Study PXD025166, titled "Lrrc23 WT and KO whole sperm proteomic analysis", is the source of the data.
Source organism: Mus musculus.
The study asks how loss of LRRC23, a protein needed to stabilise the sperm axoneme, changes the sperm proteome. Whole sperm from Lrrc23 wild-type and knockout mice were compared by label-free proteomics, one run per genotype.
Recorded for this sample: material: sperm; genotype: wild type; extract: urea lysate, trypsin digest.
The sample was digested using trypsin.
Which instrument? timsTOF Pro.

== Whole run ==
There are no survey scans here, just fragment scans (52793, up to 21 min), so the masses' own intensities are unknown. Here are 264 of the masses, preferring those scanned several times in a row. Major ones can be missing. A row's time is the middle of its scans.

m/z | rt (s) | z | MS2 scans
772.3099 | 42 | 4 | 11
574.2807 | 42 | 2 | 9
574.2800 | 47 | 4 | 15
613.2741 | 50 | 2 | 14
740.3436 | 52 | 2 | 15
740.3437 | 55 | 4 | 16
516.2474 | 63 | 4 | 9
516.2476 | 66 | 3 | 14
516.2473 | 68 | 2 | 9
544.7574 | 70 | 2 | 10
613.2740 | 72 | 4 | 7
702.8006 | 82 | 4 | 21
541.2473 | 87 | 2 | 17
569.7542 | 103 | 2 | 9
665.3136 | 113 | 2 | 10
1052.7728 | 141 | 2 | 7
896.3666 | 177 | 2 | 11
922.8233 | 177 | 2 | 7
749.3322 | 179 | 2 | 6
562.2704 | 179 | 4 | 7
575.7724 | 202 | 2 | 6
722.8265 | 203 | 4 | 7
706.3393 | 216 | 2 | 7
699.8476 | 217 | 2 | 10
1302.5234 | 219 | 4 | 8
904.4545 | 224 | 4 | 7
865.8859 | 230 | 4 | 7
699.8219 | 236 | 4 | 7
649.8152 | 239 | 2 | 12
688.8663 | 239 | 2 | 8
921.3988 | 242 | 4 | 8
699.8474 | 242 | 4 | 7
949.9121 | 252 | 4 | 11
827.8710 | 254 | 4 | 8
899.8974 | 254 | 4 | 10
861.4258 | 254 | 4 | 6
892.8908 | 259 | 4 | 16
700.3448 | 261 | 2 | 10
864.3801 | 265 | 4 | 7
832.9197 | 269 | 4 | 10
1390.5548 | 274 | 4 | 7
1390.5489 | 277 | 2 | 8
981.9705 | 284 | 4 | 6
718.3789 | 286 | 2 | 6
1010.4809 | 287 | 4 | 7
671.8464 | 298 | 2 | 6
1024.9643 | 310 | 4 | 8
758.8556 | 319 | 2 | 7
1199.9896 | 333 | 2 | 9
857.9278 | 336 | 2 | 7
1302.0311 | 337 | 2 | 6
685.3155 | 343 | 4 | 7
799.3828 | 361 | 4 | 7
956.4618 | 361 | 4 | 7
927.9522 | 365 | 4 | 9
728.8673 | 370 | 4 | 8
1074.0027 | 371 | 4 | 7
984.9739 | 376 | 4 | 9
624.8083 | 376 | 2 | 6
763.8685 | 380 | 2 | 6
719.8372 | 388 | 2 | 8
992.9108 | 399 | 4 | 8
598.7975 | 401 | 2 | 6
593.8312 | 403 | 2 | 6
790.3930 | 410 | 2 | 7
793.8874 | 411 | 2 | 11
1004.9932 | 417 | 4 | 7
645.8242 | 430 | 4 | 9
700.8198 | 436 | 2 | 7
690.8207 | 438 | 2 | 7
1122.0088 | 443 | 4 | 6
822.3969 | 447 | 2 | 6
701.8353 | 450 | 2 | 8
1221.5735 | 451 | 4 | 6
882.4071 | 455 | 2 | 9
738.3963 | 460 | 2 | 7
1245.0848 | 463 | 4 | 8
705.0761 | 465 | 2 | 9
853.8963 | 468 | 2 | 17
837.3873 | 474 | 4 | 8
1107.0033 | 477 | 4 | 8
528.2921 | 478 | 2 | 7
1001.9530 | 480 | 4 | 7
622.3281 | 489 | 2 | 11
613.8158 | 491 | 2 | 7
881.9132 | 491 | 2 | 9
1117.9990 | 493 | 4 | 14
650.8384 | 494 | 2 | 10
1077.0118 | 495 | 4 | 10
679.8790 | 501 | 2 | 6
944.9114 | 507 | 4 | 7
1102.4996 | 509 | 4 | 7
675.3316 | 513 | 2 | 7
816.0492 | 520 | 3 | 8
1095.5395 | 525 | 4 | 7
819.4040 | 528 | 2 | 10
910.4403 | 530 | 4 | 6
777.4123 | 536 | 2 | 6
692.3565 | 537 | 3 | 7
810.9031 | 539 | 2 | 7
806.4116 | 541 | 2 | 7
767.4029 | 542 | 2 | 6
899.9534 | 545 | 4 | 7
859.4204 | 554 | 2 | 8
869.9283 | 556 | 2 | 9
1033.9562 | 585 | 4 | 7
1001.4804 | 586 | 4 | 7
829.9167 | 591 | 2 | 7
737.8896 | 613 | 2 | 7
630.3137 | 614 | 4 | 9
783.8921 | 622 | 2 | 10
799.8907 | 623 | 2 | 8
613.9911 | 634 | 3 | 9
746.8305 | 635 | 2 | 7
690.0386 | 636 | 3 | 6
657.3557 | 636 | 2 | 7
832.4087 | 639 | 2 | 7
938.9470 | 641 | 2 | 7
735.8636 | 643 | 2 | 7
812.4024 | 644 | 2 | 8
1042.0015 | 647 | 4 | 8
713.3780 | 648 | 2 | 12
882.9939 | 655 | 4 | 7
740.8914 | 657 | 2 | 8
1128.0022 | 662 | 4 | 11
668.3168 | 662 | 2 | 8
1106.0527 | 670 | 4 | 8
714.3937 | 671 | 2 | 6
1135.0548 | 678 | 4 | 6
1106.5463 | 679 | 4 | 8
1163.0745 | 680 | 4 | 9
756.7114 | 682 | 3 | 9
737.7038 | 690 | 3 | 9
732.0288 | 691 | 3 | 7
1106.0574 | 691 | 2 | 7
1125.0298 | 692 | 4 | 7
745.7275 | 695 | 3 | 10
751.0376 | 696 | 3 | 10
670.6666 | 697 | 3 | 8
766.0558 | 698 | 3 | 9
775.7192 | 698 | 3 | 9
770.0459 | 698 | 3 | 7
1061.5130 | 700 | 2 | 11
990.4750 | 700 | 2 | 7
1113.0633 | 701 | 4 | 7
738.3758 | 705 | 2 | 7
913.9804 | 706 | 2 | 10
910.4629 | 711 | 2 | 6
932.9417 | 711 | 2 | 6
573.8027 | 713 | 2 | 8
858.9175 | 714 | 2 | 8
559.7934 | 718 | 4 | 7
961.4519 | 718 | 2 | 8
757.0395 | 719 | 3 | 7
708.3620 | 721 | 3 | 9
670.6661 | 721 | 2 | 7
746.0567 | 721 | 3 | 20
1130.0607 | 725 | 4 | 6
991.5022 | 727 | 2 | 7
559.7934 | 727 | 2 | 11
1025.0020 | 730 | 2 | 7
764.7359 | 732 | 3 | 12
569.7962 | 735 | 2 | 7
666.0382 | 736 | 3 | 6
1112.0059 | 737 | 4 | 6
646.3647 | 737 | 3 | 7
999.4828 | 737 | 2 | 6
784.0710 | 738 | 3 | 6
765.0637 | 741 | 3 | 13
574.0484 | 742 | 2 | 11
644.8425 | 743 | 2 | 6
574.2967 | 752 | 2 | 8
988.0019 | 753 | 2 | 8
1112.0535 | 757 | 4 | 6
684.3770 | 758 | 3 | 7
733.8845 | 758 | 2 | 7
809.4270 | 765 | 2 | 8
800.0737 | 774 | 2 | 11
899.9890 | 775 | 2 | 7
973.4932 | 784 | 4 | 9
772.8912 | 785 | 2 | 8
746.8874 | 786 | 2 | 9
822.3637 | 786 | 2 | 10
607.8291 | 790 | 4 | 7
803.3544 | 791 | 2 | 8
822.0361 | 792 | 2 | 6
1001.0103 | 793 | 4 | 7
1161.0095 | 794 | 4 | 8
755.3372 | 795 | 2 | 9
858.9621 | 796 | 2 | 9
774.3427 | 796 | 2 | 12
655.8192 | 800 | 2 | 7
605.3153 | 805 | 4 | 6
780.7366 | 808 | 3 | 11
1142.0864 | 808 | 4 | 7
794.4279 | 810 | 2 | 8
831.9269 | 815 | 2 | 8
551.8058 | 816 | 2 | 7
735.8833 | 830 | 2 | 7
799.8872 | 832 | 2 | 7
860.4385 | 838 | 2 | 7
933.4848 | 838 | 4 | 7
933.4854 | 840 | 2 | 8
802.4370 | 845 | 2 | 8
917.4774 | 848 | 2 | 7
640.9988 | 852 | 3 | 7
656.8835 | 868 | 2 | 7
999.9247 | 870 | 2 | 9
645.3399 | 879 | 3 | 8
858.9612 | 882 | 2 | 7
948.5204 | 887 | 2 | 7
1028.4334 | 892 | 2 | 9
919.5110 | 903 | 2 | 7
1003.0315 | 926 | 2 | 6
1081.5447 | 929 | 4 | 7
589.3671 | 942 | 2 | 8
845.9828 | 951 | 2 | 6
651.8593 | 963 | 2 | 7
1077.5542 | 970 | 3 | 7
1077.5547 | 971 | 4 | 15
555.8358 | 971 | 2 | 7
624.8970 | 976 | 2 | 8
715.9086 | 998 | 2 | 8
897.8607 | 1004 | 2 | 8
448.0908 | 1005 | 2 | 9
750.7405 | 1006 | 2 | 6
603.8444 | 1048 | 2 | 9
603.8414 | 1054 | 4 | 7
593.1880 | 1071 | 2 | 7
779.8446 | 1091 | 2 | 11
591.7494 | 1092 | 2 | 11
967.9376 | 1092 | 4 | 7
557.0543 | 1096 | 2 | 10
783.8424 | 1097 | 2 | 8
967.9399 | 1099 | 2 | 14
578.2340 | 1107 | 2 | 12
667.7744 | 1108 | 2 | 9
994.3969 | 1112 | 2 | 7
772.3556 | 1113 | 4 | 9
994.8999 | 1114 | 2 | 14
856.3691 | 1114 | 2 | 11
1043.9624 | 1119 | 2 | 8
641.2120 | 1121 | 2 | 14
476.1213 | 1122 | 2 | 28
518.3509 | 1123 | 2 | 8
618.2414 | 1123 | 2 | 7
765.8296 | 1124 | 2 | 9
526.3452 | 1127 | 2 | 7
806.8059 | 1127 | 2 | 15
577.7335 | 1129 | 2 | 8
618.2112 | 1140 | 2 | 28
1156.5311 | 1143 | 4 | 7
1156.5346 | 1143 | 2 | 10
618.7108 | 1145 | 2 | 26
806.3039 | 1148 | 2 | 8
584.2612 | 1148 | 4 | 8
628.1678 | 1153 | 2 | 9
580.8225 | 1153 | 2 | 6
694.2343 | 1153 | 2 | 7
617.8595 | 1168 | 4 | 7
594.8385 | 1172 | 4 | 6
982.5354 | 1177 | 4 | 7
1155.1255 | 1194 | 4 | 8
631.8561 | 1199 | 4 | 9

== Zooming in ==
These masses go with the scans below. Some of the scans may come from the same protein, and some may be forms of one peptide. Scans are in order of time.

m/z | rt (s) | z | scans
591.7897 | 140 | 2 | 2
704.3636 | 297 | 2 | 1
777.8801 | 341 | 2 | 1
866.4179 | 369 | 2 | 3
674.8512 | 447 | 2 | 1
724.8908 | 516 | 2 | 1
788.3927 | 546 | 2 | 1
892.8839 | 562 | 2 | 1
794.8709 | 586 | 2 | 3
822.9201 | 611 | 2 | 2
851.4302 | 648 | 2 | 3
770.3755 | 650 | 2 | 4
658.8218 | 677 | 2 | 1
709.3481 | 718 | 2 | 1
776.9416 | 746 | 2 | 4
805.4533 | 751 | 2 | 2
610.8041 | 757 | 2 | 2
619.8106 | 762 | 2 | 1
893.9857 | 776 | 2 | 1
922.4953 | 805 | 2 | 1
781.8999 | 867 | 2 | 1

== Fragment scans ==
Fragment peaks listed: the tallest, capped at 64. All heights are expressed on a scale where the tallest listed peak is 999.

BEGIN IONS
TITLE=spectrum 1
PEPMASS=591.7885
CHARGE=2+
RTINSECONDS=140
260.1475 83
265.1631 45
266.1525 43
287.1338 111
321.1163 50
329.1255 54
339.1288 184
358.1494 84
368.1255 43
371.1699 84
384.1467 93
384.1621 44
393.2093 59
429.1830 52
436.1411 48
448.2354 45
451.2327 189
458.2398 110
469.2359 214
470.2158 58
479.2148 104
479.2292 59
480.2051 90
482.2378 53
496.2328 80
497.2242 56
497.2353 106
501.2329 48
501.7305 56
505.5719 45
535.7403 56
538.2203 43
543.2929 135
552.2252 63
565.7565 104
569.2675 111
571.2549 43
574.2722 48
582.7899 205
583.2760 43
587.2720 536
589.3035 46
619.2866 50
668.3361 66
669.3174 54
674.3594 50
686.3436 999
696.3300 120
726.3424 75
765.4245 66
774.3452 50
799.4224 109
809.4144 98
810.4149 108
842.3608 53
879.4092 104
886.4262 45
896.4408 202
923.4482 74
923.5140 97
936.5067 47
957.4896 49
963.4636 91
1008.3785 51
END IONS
What it could be: no reliable match

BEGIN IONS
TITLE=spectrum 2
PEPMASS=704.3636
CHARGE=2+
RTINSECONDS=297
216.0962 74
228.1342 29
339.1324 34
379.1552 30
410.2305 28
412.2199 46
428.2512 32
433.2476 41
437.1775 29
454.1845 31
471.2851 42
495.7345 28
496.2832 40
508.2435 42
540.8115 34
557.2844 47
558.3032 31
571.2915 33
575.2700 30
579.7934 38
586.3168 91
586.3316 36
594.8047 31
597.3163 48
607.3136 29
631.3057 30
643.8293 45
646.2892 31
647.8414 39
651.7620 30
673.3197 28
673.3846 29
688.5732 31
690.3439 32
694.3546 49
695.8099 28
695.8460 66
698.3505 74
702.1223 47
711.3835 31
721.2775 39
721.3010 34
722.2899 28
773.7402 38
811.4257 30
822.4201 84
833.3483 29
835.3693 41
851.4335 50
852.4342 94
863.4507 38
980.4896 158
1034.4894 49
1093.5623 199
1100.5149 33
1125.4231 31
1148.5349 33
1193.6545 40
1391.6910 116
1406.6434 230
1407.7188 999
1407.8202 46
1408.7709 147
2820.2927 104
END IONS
What it could be: {"SQVLEHQPDNIK": "99%"}
What each peak is:
216.0962: b2
428.2512: b4
557.2844: b5
586.3168: y5
631.3057: b11^2+
694.3546: b6
695.8460: precursor-NH3^2+
822.4201: b7
851.4335: y7
980.4896: y8
1034.4894: b9
1093.5623: y9
1148.5349: b10
1407.7188: precursor

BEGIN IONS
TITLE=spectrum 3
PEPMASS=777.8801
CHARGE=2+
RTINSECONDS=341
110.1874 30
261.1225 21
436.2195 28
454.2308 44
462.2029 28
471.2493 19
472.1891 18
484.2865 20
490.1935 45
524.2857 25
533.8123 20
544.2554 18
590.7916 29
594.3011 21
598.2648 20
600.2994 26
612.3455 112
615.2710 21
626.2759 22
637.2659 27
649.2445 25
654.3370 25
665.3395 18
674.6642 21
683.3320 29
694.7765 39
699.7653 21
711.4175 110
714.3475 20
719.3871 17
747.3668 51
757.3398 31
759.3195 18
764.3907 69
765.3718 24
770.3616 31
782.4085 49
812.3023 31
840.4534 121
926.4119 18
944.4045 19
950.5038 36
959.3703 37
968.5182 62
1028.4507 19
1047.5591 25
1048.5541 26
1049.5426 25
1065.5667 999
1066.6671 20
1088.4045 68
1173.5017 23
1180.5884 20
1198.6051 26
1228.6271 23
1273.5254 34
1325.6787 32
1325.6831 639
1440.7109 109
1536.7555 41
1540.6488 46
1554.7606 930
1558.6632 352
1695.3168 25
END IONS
What it could be: {"[Carbamidomethyl]-GDPYPQEVGATVHK": "85%", "another sequence or form": "15%"}
What each peak is:
261.1225: PY internal
454.2308: PQEV internal
484.2865: y4
490.1935: b4
524.2857: y10-H2O^2+
612.3455: y6
654.3370: y12-H2O^2+
711.4175: y7
714.3475: PYPQEV internal
840.4534: y8
950.5038: y9-H2O
968.5182: y9
1047.5591: y10-H2O
1048.5541: y10-H2O isotope
1065.5667: y10
1228.6271: y11
1325.6831: y12
1440.7109: y13
1554.7606: precursor

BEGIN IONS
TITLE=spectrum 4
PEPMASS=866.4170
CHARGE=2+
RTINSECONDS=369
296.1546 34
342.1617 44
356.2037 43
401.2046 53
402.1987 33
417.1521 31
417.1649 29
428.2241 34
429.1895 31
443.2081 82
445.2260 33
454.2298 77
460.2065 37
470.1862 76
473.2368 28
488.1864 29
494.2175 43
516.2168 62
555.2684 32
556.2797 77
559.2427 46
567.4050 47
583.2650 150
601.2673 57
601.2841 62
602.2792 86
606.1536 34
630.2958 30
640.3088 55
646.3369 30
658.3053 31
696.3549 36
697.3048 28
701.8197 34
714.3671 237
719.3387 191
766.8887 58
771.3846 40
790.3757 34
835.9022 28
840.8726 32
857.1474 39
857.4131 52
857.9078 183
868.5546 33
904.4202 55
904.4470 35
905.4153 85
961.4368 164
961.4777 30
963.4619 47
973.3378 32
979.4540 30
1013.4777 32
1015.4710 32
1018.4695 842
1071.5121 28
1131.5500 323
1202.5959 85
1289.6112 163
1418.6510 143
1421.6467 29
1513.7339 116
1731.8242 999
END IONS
What it could be: {"EAIESAIGGNAYQH[Carbamidomethyl]SK": "70%", "another sequence or form": "30%"}
What each peak is:
296.1546: b3-H2O
428.2241: y3
443.2081: b4
556.2797: y4
583.2650: b6-H2O
601.2841: b6
696.3549: b7-H2O
714.3671: b7
719.3387: y5
771.3846: b8
790.3757: y6
857.4131: precursor-H2O^2+
857.9078: precursor-NH3^2+
904.4202: y7
961.4368: y8
1013.4777: b11
1018.4695: y9
1131.5500: y10
1202.5959: y11
1289.6112: y12
1418.6510: y13
1513.7339: y14-H2O
1731.8242: precursor

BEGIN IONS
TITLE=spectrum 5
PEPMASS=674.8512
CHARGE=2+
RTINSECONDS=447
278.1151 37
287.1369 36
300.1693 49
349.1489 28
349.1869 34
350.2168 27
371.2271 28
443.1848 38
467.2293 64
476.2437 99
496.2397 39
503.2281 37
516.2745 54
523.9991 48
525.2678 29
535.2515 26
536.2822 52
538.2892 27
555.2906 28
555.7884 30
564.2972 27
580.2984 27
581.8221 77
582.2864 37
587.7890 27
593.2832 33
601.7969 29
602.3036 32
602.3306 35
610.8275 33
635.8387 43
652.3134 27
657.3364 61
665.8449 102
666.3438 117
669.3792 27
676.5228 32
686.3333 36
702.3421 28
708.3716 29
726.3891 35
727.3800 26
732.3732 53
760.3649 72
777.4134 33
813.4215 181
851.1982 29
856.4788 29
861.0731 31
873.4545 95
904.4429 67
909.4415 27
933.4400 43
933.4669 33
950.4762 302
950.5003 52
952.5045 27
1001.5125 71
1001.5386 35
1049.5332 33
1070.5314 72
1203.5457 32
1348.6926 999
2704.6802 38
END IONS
What it could be: {"ADLVHSHIQSNK": "99%"}
What each peak is:
350.2168: LVH internal
467.2293: y8-NH3^2+
476.2437: y4
516.2745: y9-H2O^2+
525.2678: y9^2+
536.2822: b5
581.8221: y10^2+
593.2832: b11-NH3^2+
601.7969: b11^2+
602.3036: b11^2+ isotope
665.8449: precursor-H2O^2+
666.3438: precursor-NH3^2+
708.3716: y6-H2O
726.3891: y6
732.3732: a7
760.3649: b7
813.4215: y7
873.4545: b8
933.4669: y8-NH3
950.4762: y8
1001.5125: b9
1049.5332: y9
1070.5314: b10-H2O
1348.6926: precursor

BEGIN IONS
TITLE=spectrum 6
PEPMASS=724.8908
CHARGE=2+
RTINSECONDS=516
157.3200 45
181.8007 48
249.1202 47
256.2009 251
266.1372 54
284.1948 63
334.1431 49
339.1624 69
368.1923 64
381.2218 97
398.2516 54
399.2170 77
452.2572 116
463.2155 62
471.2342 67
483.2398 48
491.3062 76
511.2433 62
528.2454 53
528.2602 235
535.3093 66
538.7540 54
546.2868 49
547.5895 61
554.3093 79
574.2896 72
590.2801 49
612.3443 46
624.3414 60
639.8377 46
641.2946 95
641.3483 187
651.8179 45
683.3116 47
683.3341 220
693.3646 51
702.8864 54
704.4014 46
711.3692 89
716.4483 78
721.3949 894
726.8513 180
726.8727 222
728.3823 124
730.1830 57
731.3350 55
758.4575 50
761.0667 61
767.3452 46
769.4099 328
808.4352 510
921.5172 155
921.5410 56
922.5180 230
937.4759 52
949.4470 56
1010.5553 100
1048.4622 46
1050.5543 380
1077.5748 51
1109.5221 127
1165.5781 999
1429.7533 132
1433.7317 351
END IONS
What it could be: {"[Carbamidomethyl]-LLDELSPATAPHK": "85%", "another sequence or form": "15%"}
What each peak is:
256.2009: a2
284.1948: b2
381.2218: y3
399.2170: b3
452.2572: y4
528.2602: b4
574.2896: y11-H2O^2+
624.3414: y6
639.8377: y12^2+
641.3483: b5
721.3949: y7
728.3823: b6
808.4352: y8
921.5172: y9
1050.5543: y10
1165.5781: y11

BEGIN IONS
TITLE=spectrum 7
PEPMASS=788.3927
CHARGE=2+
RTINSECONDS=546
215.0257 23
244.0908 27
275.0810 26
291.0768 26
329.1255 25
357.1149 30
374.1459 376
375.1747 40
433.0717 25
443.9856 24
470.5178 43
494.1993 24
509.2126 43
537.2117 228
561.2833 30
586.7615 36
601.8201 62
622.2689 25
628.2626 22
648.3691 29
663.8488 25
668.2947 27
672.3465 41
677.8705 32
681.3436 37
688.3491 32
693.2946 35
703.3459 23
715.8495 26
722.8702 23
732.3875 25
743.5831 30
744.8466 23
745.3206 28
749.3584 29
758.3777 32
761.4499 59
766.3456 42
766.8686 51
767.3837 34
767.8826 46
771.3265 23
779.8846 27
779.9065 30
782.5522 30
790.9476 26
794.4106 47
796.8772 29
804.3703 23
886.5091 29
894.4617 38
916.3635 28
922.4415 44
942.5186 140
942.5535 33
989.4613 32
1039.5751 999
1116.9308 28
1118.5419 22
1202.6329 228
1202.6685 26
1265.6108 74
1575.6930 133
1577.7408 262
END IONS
What it could be: {"C[Carbamidomethyl]NVYPGPVQSDIVK": "80%", "another sequence or form": "20%"}
What each peak is:
275.0810: b2
357.1149: b3-NH3
374.1459: b3
509.2126: a4
537.2117: b4
601.8201: y11^2+
672.3465: y6-NH3
779.8846: precursor-NH3^2+
942.5186: y9
1039.5751: y10
1202.6329: y11

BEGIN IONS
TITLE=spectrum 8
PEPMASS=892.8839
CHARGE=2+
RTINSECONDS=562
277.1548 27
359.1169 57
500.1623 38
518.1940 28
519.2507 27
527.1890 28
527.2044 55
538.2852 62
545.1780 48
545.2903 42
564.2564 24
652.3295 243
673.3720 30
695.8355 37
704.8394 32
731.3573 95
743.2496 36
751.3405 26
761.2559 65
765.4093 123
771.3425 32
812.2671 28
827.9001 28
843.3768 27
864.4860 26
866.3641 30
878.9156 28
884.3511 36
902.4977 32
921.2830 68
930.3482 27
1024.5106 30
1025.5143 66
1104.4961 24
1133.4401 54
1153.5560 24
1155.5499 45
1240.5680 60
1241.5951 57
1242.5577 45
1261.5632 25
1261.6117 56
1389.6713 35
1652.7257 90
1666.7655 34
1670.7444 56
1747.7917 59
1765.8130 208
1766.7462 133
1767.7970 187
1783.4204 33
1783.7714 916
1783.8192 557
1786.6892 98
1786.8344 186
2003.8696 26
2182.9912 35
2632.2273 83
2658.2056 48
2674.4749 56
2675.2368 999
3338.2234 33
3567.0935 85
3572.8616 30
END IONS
What it could be: {"[Carbamidomethyl]-GEDGESEC[Carbamidomethyl]VINYVEK": "85%", "another sequence or form": "15%"}
What each peak is:
359.1169: b3
538.2852: y4
545.1780: b5
652.3295: y5
743.2496: b7-H2O
761.2559: b7
765.4093: y6
771.3425: y13^2+
864.4860: y7
921.2830: b8
1024.5106: y8
1133.4401: b10
1153.5560: y9
1240.5680: y10
1652.7257: y14-H2O
1670.7444: y14

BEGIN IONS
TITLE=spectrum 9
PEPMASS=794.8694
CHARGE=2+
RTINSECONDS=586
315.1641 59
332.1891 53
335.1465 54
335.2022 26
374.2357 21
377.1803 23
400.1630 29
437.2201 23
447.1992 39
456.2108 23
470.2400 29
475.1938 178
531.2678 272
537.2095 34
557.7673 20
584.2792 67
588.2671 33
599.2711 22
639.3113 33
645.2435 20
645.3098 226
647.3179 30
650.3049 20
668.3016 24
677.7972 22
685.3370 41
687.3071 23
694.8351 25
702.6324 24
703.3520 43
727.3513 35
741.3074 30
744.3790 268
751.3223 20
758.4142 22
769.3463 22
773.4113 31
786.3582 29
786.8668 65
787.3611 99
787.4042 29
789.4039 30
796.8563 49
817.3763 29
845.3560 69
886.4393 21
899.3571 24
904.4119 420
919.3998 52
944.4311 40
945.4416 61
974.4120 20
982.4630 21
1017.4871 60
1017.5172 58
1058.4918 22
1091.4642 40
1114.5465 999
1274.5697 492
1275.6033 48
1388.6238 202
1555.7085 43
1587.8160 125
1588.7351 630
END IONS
What it could be: {"SLNC[Carbamidomethyl]PLC[Carbamidomethyl]VNPVC[Carbamidomethyl]R": "99%"}
What each peak is:
315.1641: b3
335.1465: y2
447.1992: a4
470.2400: PLC[Carbamidomethyl]V internal
475.1938: b4
531.2678: y4
557.7673: y9^2+
584.2792: PLC[Carbamidomethyl]VN internal
645.3098: y5
668.3016: b6-NH3
685.3370: b6
727.3513: y6-NH3
744.3790: y6
786.3582: precursor-NH3^2+
845.3560: b7
904.4119: y7
944.4311: b8
1017.4871: y8
1058.4918: b9
1114.5465: y9
1274.5697: y10
1388.6238: y11
1588.7351: precursor

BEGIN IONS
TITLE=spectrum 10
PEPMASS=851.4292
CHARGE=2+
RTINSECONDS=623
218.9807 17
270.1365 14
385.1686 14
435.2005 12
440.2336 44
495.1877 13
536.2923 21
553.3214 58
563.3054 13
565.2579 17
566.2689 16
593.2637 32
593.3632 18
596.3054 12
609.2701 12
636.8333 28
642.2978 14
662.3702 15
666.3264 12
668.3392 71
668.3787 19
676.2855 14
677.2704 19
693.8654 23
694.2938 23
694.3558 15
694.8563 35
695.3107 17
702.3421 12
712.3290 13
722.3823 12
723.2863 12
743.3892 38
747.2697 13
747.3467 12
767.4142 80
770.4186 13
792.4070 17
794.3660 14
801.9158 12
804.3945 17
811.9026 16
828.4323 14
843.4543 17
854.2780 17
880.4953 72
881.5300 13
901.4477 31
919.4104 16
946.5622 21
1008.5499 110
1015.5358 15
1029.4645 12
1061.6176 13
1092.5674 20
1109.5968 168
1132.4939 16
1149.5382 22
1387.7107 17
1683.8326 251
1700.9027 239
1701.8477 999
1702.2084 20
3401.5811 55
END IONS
What it could be: {"TDVNYTQLVDLH[Carbamidomethyl]AR": "70%", "another sequence or form": "30%"}
What each peak is:
440.2336: y3
536.2923: y4-NH3
553.3214: y4
565.2579: a5
593.2637: b5
636.8333: y10^2+
668.3392: y5
676.2855: b6-H2O
677.2704: b6-NH3
693.8654: y11^2+
694.2938: b6
743.3892: y12^2+
767.4142: y6
880.4953: y7
1008.5499: y8
1092.5674: y9-NH3
1109.5968: y9
1132.4939: b10-NH3
1149.5382: b10
1701.8477: precursor

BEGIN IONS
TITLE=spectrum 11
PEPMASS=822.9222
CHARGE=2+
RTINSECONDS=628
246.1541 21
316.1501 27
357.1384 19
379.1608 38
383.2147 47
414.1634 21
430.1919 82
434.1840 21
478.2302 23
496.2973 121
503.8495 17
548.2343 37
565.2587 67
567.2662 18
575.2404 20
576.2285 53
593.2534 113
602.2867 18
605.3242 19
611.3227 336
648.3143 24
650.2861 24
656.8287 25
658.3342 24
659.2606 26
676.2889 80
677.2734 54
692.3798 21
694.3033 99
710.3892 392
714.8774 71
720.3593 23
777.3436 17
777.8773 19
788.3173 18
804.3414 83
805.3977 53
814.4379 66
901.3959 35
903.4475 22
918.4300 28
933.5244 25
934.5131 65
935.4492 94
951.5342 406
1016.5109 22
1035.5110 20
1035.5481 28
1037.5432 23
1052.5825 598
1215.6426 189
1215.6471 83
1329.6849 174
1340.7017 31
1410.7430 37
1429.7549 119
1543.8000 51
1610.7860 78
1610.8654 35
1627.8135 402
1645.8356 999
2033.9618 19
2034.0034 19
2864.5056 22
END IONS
What it could be: {"TDVNYTQLVDLHAR": "99%"}
What each peak is:
246.1541: y2
316.1501: b3
379.1608: NYT internal
383.2147: y3
430.1919: b4
478.2302: VNYT internal
496.2973: y4
565.2587: a5
575.2404: b5-H2O
576.2285: b5-NH3
593.2534: b5
611.3227: y5
656.8287: y11-NH3^2+
676.2889: b6-H2O
677.2734: b6-NH3
692.3798: y6-H2O
694.3033: b6
710.3892: y6
714.8774: y12^2+
804.3414: b7-H2O
918.4300: b8-NH3
933.5244: y8-H2O
934.5131: y8-NH3
935.4492: b8
951.5342: y8
1016.5109: b9-H2O
1035.5481: y9-NH3
1052.5825: y9
1215.6471: y10
1329.6849: y11
1410.7430: y12-H2O
1543.8000: y13

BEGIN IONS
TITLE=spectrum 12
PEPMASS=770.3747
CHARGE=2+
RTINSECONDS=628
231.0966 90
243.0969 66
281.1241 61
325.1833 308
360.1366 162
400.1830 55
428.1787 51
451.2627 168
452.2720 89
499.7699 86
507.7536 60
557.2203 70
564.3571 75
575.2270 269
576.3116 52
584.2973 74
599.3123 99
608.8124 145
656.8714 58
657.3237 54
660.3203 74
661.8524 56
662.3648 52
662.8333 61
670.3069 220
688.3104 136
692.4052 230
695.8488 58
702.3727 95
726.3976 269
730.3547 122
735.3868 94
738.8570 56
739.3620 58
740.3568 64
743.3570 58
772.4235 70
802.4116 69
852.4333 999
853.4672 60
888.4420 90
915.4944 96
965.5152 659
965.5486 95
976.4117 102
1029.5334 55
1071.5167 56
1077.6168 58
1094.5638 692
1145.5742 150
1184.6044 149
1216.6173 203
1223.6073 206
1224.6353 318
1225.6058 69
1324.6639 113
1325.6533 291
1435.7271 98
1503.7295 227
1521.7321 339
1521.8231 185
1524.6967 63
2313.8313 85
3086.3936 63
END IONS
What it could be: {"[Carbamidomethyl]-GTTEEIC[Carbamidomethyl]QIYLR": "60%", "another sequence or form": "40%"}
What each peak is:
231.0966: TE internal
360.1366: TEE internal
428.1787: b4-H2O
451.2627: y3
557.2203: b5-H2O
564.3571: y4
575.2270: b5
660.3203: a6
662.8333: y10^2+
670.3069: b6-H2O
688.3104: b6
692.4052: y5
852.4333: y6
965.5152: y7
976.4117: b8
1094.5638: y8
1223.6073: y9
1324.6639: y10

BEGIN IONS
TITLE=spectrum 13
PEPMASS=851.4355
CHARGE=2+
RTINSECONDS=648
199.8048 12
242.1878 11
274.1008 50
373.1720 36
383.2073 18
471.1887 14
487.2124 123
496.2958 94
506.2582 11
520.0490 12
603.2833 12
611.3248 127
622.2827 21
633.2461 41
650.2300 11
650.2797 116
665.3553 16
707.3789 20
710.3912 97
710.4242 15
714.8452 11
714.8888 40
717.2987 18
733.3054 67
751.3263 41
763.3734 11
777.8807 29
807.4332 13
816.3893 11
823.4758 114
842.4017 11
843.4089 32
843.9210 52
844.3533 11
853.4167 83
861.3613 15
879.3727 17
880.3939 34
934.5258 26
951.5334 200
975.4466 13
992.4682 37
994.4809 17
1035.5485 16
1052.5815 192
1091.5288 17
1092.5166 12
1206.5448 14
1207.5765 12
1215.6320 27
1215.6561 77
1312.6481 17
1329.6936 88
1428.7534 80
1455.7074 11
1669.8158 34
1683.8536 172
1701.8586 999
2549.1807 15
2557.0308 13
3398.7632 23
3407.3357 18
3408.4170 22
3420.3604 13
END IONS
Compared with scan 11, the neutral mass is about 57.03 Da heavier. Recurring here: that scan's y4, y5, y6, y8, y9, y10, y11 and y12^2+. Shifted by that mass: scan 11's b3 to 373.1720, b4 to 487.2124, b5 to 650.2797, b6 to 751.3263, b8 to 992.4682.
What it could be: {"[Carbamidomethyl]-TDVNYTQLVDLHAR": "55%", "TD[Carbamidomethyl]VNYTQLVDLHAR": "15%", "another sequence or form": "30%"}
What each peak is (first sequence):
274.1008: b2
373.1720: b3
487.2124: b4
496.2958: y4
506.2582: YTQL internal
611.3248: y5
622.2827: a5
633.2461: b5-NH3
650.2797: b5
665.3553: y11^2+
710.3912: y6
714.8888: y12^2+
733.3054: b6-H2O
751.3263: b6
823.4758: y7
861.3613: b7-H2O
879.3727: b7
934.5258: y8-NH3
951.5334: y8
975.4466: b8-NH3
992.4682: b8
1035.5485: y9-NH3
1052.5815: y9
1091.5288: b9
1206.5448: b10
1215.6561: y10
1312.6481: y11-NH3
1329.6936: y11
1428.7534: y12
1701.8586: precursor

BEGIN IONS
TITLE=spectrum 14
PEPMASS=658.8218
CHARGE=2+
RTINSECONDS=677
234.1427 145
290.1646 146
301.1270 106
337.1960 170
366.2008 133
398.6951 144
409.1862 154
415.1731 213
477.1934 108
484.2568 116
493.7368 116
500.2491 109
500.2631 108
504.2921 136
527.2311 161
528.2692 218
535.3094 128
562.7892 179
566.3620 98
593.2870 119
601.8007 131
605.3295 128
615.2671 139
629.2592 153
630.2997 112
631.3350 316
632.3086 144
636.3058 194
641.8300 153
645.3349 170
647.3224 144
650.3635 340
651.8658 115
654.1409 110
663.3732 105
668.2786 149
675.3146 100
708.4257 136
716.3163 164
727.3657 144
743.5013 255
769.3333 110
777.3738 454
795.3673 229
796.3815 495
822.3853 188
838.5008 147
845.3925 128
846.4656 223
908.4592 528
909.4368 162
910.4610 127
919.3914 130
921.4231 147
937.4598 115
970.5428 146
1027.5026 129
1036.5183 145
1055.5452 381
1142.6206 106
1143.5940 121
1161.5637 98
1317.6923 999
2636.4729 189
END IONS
What it could be: {"[Carbamidomethyl]-GFFLNHYFSK": "85%", "another sequence or form": "15%"}
What each peak is:
234.1427: y2
409.1862: b3
415.1731: NHY internal
528.2692: y8^2+
593.2870: y9-NH3^2+
601.8007: y9^2+
636.3058: b5
777.3738: y6-H2O
795.3673: y6
908.4592: y7
919.3914: b7-NH3
1055.5452: y8

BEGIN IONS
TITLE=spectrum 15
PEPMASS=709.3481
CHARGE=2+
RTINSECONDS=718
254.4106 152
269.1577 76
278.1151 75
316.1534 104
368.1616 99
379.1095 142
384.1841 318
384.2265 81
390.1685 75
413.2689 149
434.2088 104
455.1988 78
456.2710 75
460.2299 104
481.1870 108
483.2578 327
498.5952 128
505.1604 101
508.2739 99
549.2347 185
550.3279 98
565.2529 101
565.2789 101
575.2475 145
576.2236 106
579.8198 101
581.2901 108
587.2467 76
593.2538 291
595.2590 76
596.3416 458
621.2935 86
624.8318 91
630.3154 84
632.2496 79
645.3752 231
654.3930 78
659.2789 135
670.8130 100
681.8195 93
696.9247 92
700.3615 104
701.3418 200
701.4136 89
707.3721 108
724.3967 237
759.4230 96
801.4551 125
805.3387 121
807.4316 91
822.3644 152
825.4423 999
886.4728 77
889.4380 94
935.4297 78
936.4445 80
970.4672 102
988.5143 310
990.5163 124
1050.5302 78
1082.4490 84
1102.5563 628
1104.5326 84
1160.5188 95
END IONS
Relative to scan 11, this peptide measures about 227.15 Da lighter. Shared peaks include scan 11's b3, b5 and b8. Shifted by that mass: that scan's y5 to 384.1841 (y3 here), y8 to 724.3967 (y6 here), y9 to 825.4423 (y7 here), y10 to 988.5143 (y8 here), y11 to 1102.5563 (y9 here).
What it could be: {"TDVNYTQLVDLH": "99%"}
What each peak is:
269.1577: y2
278.1151: NY internal
316.1534: b3
384.1841: y3
483.2578: y4
575.2475: b5-H2O
576.2236: b5-NH3
593.2538: b5
596.3416: y5
707.3721: y6-NH3
724.3967: y6
805.3387: b7-NH3
807.4316: y7-H2O
822.3644: b7
825.4423: y7
935.4297: b8
988.5143: y8
1102.5563: y9

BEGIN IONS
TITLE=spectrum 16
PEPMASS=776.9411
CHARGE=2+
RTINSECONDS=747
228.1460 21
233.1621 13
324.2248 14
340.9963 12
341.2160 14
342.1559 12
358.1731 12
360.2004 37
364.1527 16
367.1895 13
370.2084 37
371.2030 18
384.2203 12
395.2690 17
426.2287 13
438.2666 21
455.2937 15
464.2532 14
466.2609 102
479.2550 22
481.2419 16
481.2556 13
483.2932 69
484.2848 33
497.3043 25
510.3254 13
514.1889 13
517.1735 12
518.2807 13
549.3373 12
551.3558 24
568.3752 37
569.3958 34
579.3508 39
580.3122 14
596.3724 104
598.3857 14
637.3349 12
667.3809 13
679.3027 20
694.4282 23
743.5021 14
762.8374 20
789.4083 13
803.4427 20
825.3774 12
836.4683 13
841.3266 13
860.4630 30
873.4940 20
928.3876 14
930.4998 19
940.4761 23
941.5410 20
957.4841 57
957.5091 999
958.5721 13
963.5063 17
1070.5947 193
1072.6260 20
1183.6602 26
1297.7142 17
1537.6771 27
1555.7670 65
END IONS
What it could be: {"GVVNILPGSGSLVGQR": "90%"}
What each peak is:
341.2160: NIL internal
360.2004: y3
370.2084: b4
466.2609: b5-NH3
479.2550: y10^2+
483.2932: b5
579.3508: b6-NH3
596.3724: b6
803.4427: y8
860.4630: y9
940.4761: y10-NH3
957.5091: y10
1070.5947: y11
1183.6602: y12
1297.7142: y13

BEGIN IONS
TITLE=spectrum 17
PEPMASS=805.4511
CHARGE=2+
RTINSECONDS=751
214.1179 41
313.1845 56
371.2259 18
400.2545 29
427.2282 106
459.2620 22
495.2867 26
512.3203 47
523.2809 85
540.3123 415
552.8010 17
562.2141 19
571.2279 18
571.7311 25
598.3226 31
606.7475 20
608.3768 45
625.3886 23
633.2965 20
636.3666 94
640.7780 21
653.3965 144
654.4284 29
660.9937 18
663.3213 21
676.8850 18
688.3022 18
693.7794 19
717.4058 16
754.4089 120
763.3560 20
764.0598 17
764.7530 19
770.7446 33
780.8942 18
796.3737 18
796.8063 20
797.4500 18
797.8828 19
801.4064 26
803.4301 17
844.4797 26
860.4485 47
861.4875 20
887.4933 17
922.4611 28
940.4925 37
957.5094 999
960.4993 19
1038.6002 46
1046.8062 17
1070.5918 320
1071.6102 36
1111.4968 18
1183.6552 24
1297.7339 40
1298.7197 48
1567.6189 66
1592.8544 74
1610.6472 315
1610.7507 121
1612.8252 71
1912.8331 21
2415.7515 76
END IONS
Compared with scan 16, the neutral mass is about 57.02 Da heavier. The peaks in common include that scan's y8, y9, y10 and y11. Moved by the same mass: scan 16's b4 to 427.2282, b5 to 540.3123, b6 to 653.3965.
What it could be: {"[Carbamidomethyl]-GVVNILPGSGSLVGQR": "70%", "another sequence or form": "30%"}
What each peak is:
214.1179: b2
313.1845: b3
427.2282: b4
459.2620: y4
512.3203: a5
523.2809: b5-NH3
540.3123: b5
636.3666: b6-NH3
653.3965: b6
803.4301: y8
860.4485: y9
957.5094: y10
1070.5918: y11

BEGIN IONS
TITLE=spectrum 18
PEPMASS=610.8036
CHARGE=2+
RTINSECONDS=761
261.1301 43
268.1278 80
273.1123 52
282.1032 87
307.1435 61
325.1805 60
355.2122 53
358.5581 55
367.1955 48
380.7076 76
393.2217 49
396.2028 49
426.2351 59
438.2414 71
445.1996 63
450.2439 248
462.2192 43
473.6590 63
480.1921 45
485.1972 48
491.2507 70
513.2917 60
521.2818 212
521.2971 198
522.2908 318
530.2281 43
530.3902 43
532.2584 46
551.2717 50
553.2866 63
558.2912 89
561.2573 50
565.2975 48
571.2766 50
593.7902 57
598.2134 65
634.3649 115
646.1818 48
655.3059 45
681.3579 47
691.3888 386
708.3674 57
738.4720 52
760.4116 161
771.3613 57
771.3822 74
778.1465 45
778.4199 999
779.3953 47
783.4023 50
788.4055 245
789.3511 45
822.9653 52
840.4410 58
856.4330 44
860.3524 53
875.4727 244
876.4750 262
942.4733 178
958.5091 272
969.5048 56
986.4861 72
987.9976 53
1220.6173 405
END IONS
What it could be: {"DFT[Dehydrated]PSGIAGAFR": "85%", "another sequence or form": "15%"}
What each peak is:
268.1278: T[Dehydrated]PS internal
380.7076: y8-H2O^2+
393.2217: y3
426.2351: PSGIA internal
438.2414: y9^2+
450.2439: y4
521.2818: y5
530.2281: b5
553.2866: y11^2+
634.3649: y6
691.3888: y7
760.4116: y8-H2O
771.3613: b8
778.4199: y8
875.4727: y9
876.4750: y9 isotope
958.5091: y10

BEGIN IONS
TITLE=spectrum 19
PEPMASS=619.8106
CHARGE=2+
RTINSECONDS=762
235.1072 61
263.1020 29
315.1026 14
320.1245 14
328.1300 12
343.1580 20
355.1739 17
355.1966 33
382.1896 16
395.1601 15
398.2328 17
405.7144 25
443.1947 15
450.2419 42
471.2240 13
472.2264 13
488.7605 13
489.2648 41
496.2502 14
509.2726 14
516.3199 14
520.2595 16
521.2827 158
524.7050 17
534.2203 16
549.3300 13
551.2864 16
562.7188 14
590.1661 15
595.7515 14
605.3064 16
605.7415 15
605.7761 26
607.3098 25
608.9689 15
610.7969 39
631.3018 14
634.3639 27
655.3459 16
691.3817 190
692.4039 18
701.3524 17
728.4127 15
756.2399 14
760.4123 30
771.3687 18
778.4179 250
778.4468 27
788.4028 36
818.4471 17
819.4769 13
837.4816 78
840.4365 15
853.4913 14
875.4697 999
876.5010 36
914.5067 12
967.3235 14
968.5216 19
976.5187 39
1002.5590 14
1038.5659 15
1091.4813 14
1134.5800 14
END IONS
Relative to scan 18, this peptide measures about 18.01 Da heavier. The peaks in common include that scan's y4, y5, y6, y7, y8 and y9. Moved by the same mass: that scan's y10 to 976.5187.
What it could be: {"DFTPSGIAGAFR": "99%"}
What each peak is:
235.1072: a2
263.1020: b2
343.1580: TPSG internal
355.1966: PSGI internal
443.1947: b4-H2O
450.2419: y4
488.7605: y10^2+
521.2827: y5
610.7969: precursor-H2O^2+
634.3639: y6
691.3817: y7
760.4123: y8-H2O
771.3687: b8-H2O
778.4179: y8
875.4697: y9
976.5187: y10

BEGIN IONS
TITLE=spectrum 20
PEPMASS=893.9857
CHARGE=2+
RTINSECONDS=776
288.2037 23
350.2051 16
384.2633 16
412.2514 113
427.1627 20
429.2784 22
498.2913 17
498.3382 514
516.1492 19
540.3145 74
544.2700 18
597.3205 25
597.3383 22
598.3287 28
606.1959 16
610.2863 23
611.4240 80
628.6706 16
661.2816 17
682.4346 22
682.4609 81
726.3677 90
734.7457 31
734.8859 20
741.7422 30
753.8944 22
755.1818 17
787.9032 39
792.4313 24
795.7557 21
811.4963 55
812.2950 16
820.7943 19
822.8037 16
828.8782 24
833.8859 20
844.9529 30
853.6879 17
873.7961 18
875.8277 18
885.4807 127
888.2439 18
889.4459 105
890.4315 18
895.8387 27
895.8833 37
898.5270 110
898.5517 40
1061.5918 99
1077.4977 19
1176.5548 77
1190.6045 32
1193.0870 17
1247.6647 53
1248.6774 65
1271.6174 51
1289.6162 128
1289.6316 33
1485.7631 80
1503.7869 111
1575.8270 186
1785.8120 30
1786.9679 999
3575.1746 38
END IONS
What it could be: {"VLAQQGEYSEAIPILR": "99%"}
What each peak is:
288.2037: y2
384.2633: y3-NH3
412.2514: b4
498.3382: y4
540.3145: b5
597.3383: b6
611.4240: y5
682.4609: y6
726.3677: b7
787.9032: y14^2+
811.4963: y7
885.4807: precursor-NH3^2+
889.4459: b8
898.5270: y8
1061.5918: y9
1176.5548: b11
1247.6647: y11
1248.6774: y11 isotope
1271.6174: b12-H2O
1289.6316: b12
1485.7631: y13-H2O
1503.7869: y13
1786.9679: precursor

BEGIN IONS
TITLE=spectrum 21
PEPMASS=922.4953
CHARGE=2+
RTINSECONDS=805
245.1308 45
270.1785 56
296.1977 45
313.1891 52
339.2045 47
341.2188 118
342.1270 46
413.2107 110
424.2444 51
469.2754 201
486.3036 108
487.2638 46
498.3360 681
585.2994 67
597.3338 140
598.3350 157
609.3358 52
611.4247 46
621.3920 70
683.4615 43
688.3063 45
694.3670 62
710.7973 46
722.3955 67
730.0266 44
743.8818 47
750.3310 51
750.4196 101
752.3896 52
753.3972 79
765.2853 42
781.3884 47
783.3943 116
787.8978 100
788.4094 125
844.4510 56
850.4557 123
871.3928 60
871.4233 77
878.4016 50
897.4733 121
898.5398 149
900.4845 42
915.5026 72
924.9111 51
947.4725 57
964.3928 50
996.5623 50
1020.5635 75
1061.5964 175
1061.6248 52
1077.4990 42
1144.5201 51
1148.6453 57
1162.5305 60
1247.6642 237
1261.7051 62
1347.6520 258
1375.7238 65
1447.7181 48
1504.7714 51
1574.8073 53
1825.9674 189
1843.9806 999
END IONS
Against scan 20, this peptide measures about 57.02 Da heavier. Recurring here: scan 20's y4, y5, y8, y9, y11 and y14^2+. Shifted by that mass: scan 20's b4 to 469.2754, b5 to 597.3338, b7 to 783.3943.
What it could be: {"[Carbamidomethyl]-VLAQQGEYSEAIPILR": "85%", "another sequence or form": "15%"}
What each peak is:
270.1785: b2
341.2188: b3
469.2754: b4
498.3360: y4
597.3338: b5
611.4247: y5
743.8818: y13-NH3^2+
752.3896: y13^2+
783.3943: b7
787.8978: y14^2+
844.4510: y15^2+
898.5398: y8
1061.5964: y9
1144.5201: b10-H2O
1162.5305: b10
1247.6642: y11
1375.7238: y12
1574.8073: y14
1843.9806: precursor

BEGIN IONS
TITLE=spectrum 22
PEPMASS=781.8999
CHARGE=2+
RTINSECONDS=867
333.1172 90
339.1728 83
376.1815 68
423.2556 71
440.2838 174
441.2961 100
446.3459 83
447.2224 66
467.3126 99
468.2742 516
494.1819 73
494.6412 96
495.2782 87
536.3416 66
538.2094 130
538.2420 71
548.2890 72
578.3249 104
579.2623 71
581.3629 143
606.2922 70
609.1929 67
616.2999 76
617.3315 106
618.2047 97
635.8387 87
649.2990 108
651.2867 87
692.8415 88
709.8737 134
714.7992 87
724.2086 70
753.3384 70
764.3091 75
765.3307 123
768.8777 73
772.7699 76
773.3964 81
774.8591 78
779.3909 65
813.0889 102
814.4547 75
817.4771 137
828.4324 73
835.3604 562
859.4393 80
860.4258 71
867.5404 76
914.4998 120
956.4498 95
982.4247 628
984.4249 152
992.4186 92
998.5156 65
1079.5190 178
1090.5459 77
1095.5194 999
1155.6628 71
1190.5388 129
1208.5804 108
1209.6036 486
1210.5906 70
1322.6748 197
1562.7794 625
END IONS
What it could be: {"[Carbamidomethyl]-SPLIIFADC[Carbamidomethyl]DLNK": "85%", "another sequence or form": "15%"}
What each peak is:
440.2838: a4
447.2224: IFAD internal
468.2742: b4
581.3629: b5
649.2990: y5
709.8737: y12^2+
764.3091: y6
773.3964: precursor-NH3^2+
835.3604: y7
914.4998: b8
982.4247: y8
1095.5194: y9
1208.5804: y10
1562.7794: precursor

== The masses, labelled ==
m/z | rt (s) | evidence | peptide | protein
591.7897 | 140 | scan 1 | unknown | -
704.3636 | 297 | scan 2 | SQVLEHQPDNIK | Fkbp8
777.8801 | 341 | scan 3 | [Carbamidomethyl]-GDPYPQEVGATVHK | Fech
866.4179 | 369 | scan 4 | EAIESAIGGNAYQH[Carbamidomethyl]SK (uncertain) | Dynlt1, if the peptide is right
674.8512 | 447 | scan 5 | ADLVHSHIQSNK | Fech
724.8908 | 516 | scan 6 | [Carbamidomethyl]-LLDELSPATAPHK | Fech
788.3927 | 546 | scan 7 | C[Carbamidomethyl]NVYPGPVQSDIVK (uncertain) | Dhrs7, if the peptide is right
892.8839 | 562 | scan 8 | [Carbamidomethyl]-GEDGESEC[Carbamidomethyl]VINYVEK | Aldh1l1
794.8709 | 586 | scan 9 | SLNC[Carbamidomethyl]PLC[Carbamidomethyl]VNPVC[Carbamidomethyl]R | Fech
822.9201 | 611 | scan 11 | TDVNYTQLVDLHAR | Gpx4
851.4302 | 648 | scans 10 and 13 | TDVNYTQLVDLH[Carbamidomethyl]AR (uncertain) | Gpx4, if the peptide is right
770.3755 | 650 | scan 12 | [Carbamidomethyl]-GTTEEIC[Carbamidomethyl]QIYLR (uncertain) | Eif3c, if the peptide is right
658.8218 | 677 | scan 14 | [Carbamidomethyl]-GFFLNHYFSK | Ptgr3
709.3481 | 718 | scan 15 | TDVNYTQLVDLH | Gpx4
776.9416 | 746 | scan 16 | GVVNILPGSGSLVGQR | Aldh1l1
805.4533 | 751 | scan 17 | [Carbamidomethyl]-GVVNILPGSGSLVGQR (uncertain) | Aldh1l1, if the peptide is right
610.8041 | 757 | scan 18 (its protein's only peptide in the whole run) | DFT[Dehydrated]PSGIAGAFR | Atp5mf (rests on one peptide)
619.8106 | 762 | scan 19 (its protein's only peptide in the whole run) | DFTPSGIAGAFR | Atp5mf (rests on one peptide)
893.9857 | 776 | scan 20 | VLAQQGEYSEAIPILR | Fkbp8
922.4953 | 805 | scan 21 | [Carbamidomethyl]-VLAQQGEYSEAIPILR | Fkbp8
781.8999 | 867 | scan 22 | [Carbamidomethyl]-SPLIIFADC[Carbamidomethyl]DLNK | Aldh1l1

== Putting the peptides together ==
- Scans 2, 20 and 21: 2 peptides of Peptidyl-prolyl cis-trans isomerase FKBP8 (Fkbp8, O35465). These scans cover residues 286-297 and 305-320 of its 402 residues.
- Scans 3, 5, 6 and 9: 4 peptides of Ferrochelatase, mitochondrial (Fech, P22315). These scans cover residues 145-157, 272-285, 381-392 and 399-411 of its 422 residues.
- Scans 8, 16 and 22: 3 peptides of Cytosolic 10-formyltetrahydrofolate dehydrogenase (Aldh1l1, Q8R0Y6). These scans cover residues 397-411, 621-636 and 678-690 of its 902 residues. Scan 17 may belong here too.
- Scans 11 and 15: 2 peptides of Phospholipid hydroperoxide glutathione peroxidase GPX4 (Gpx4, O70325). These scans cover residues 76-89 of its 197 residues. Scans 10 and 13 may belong here too.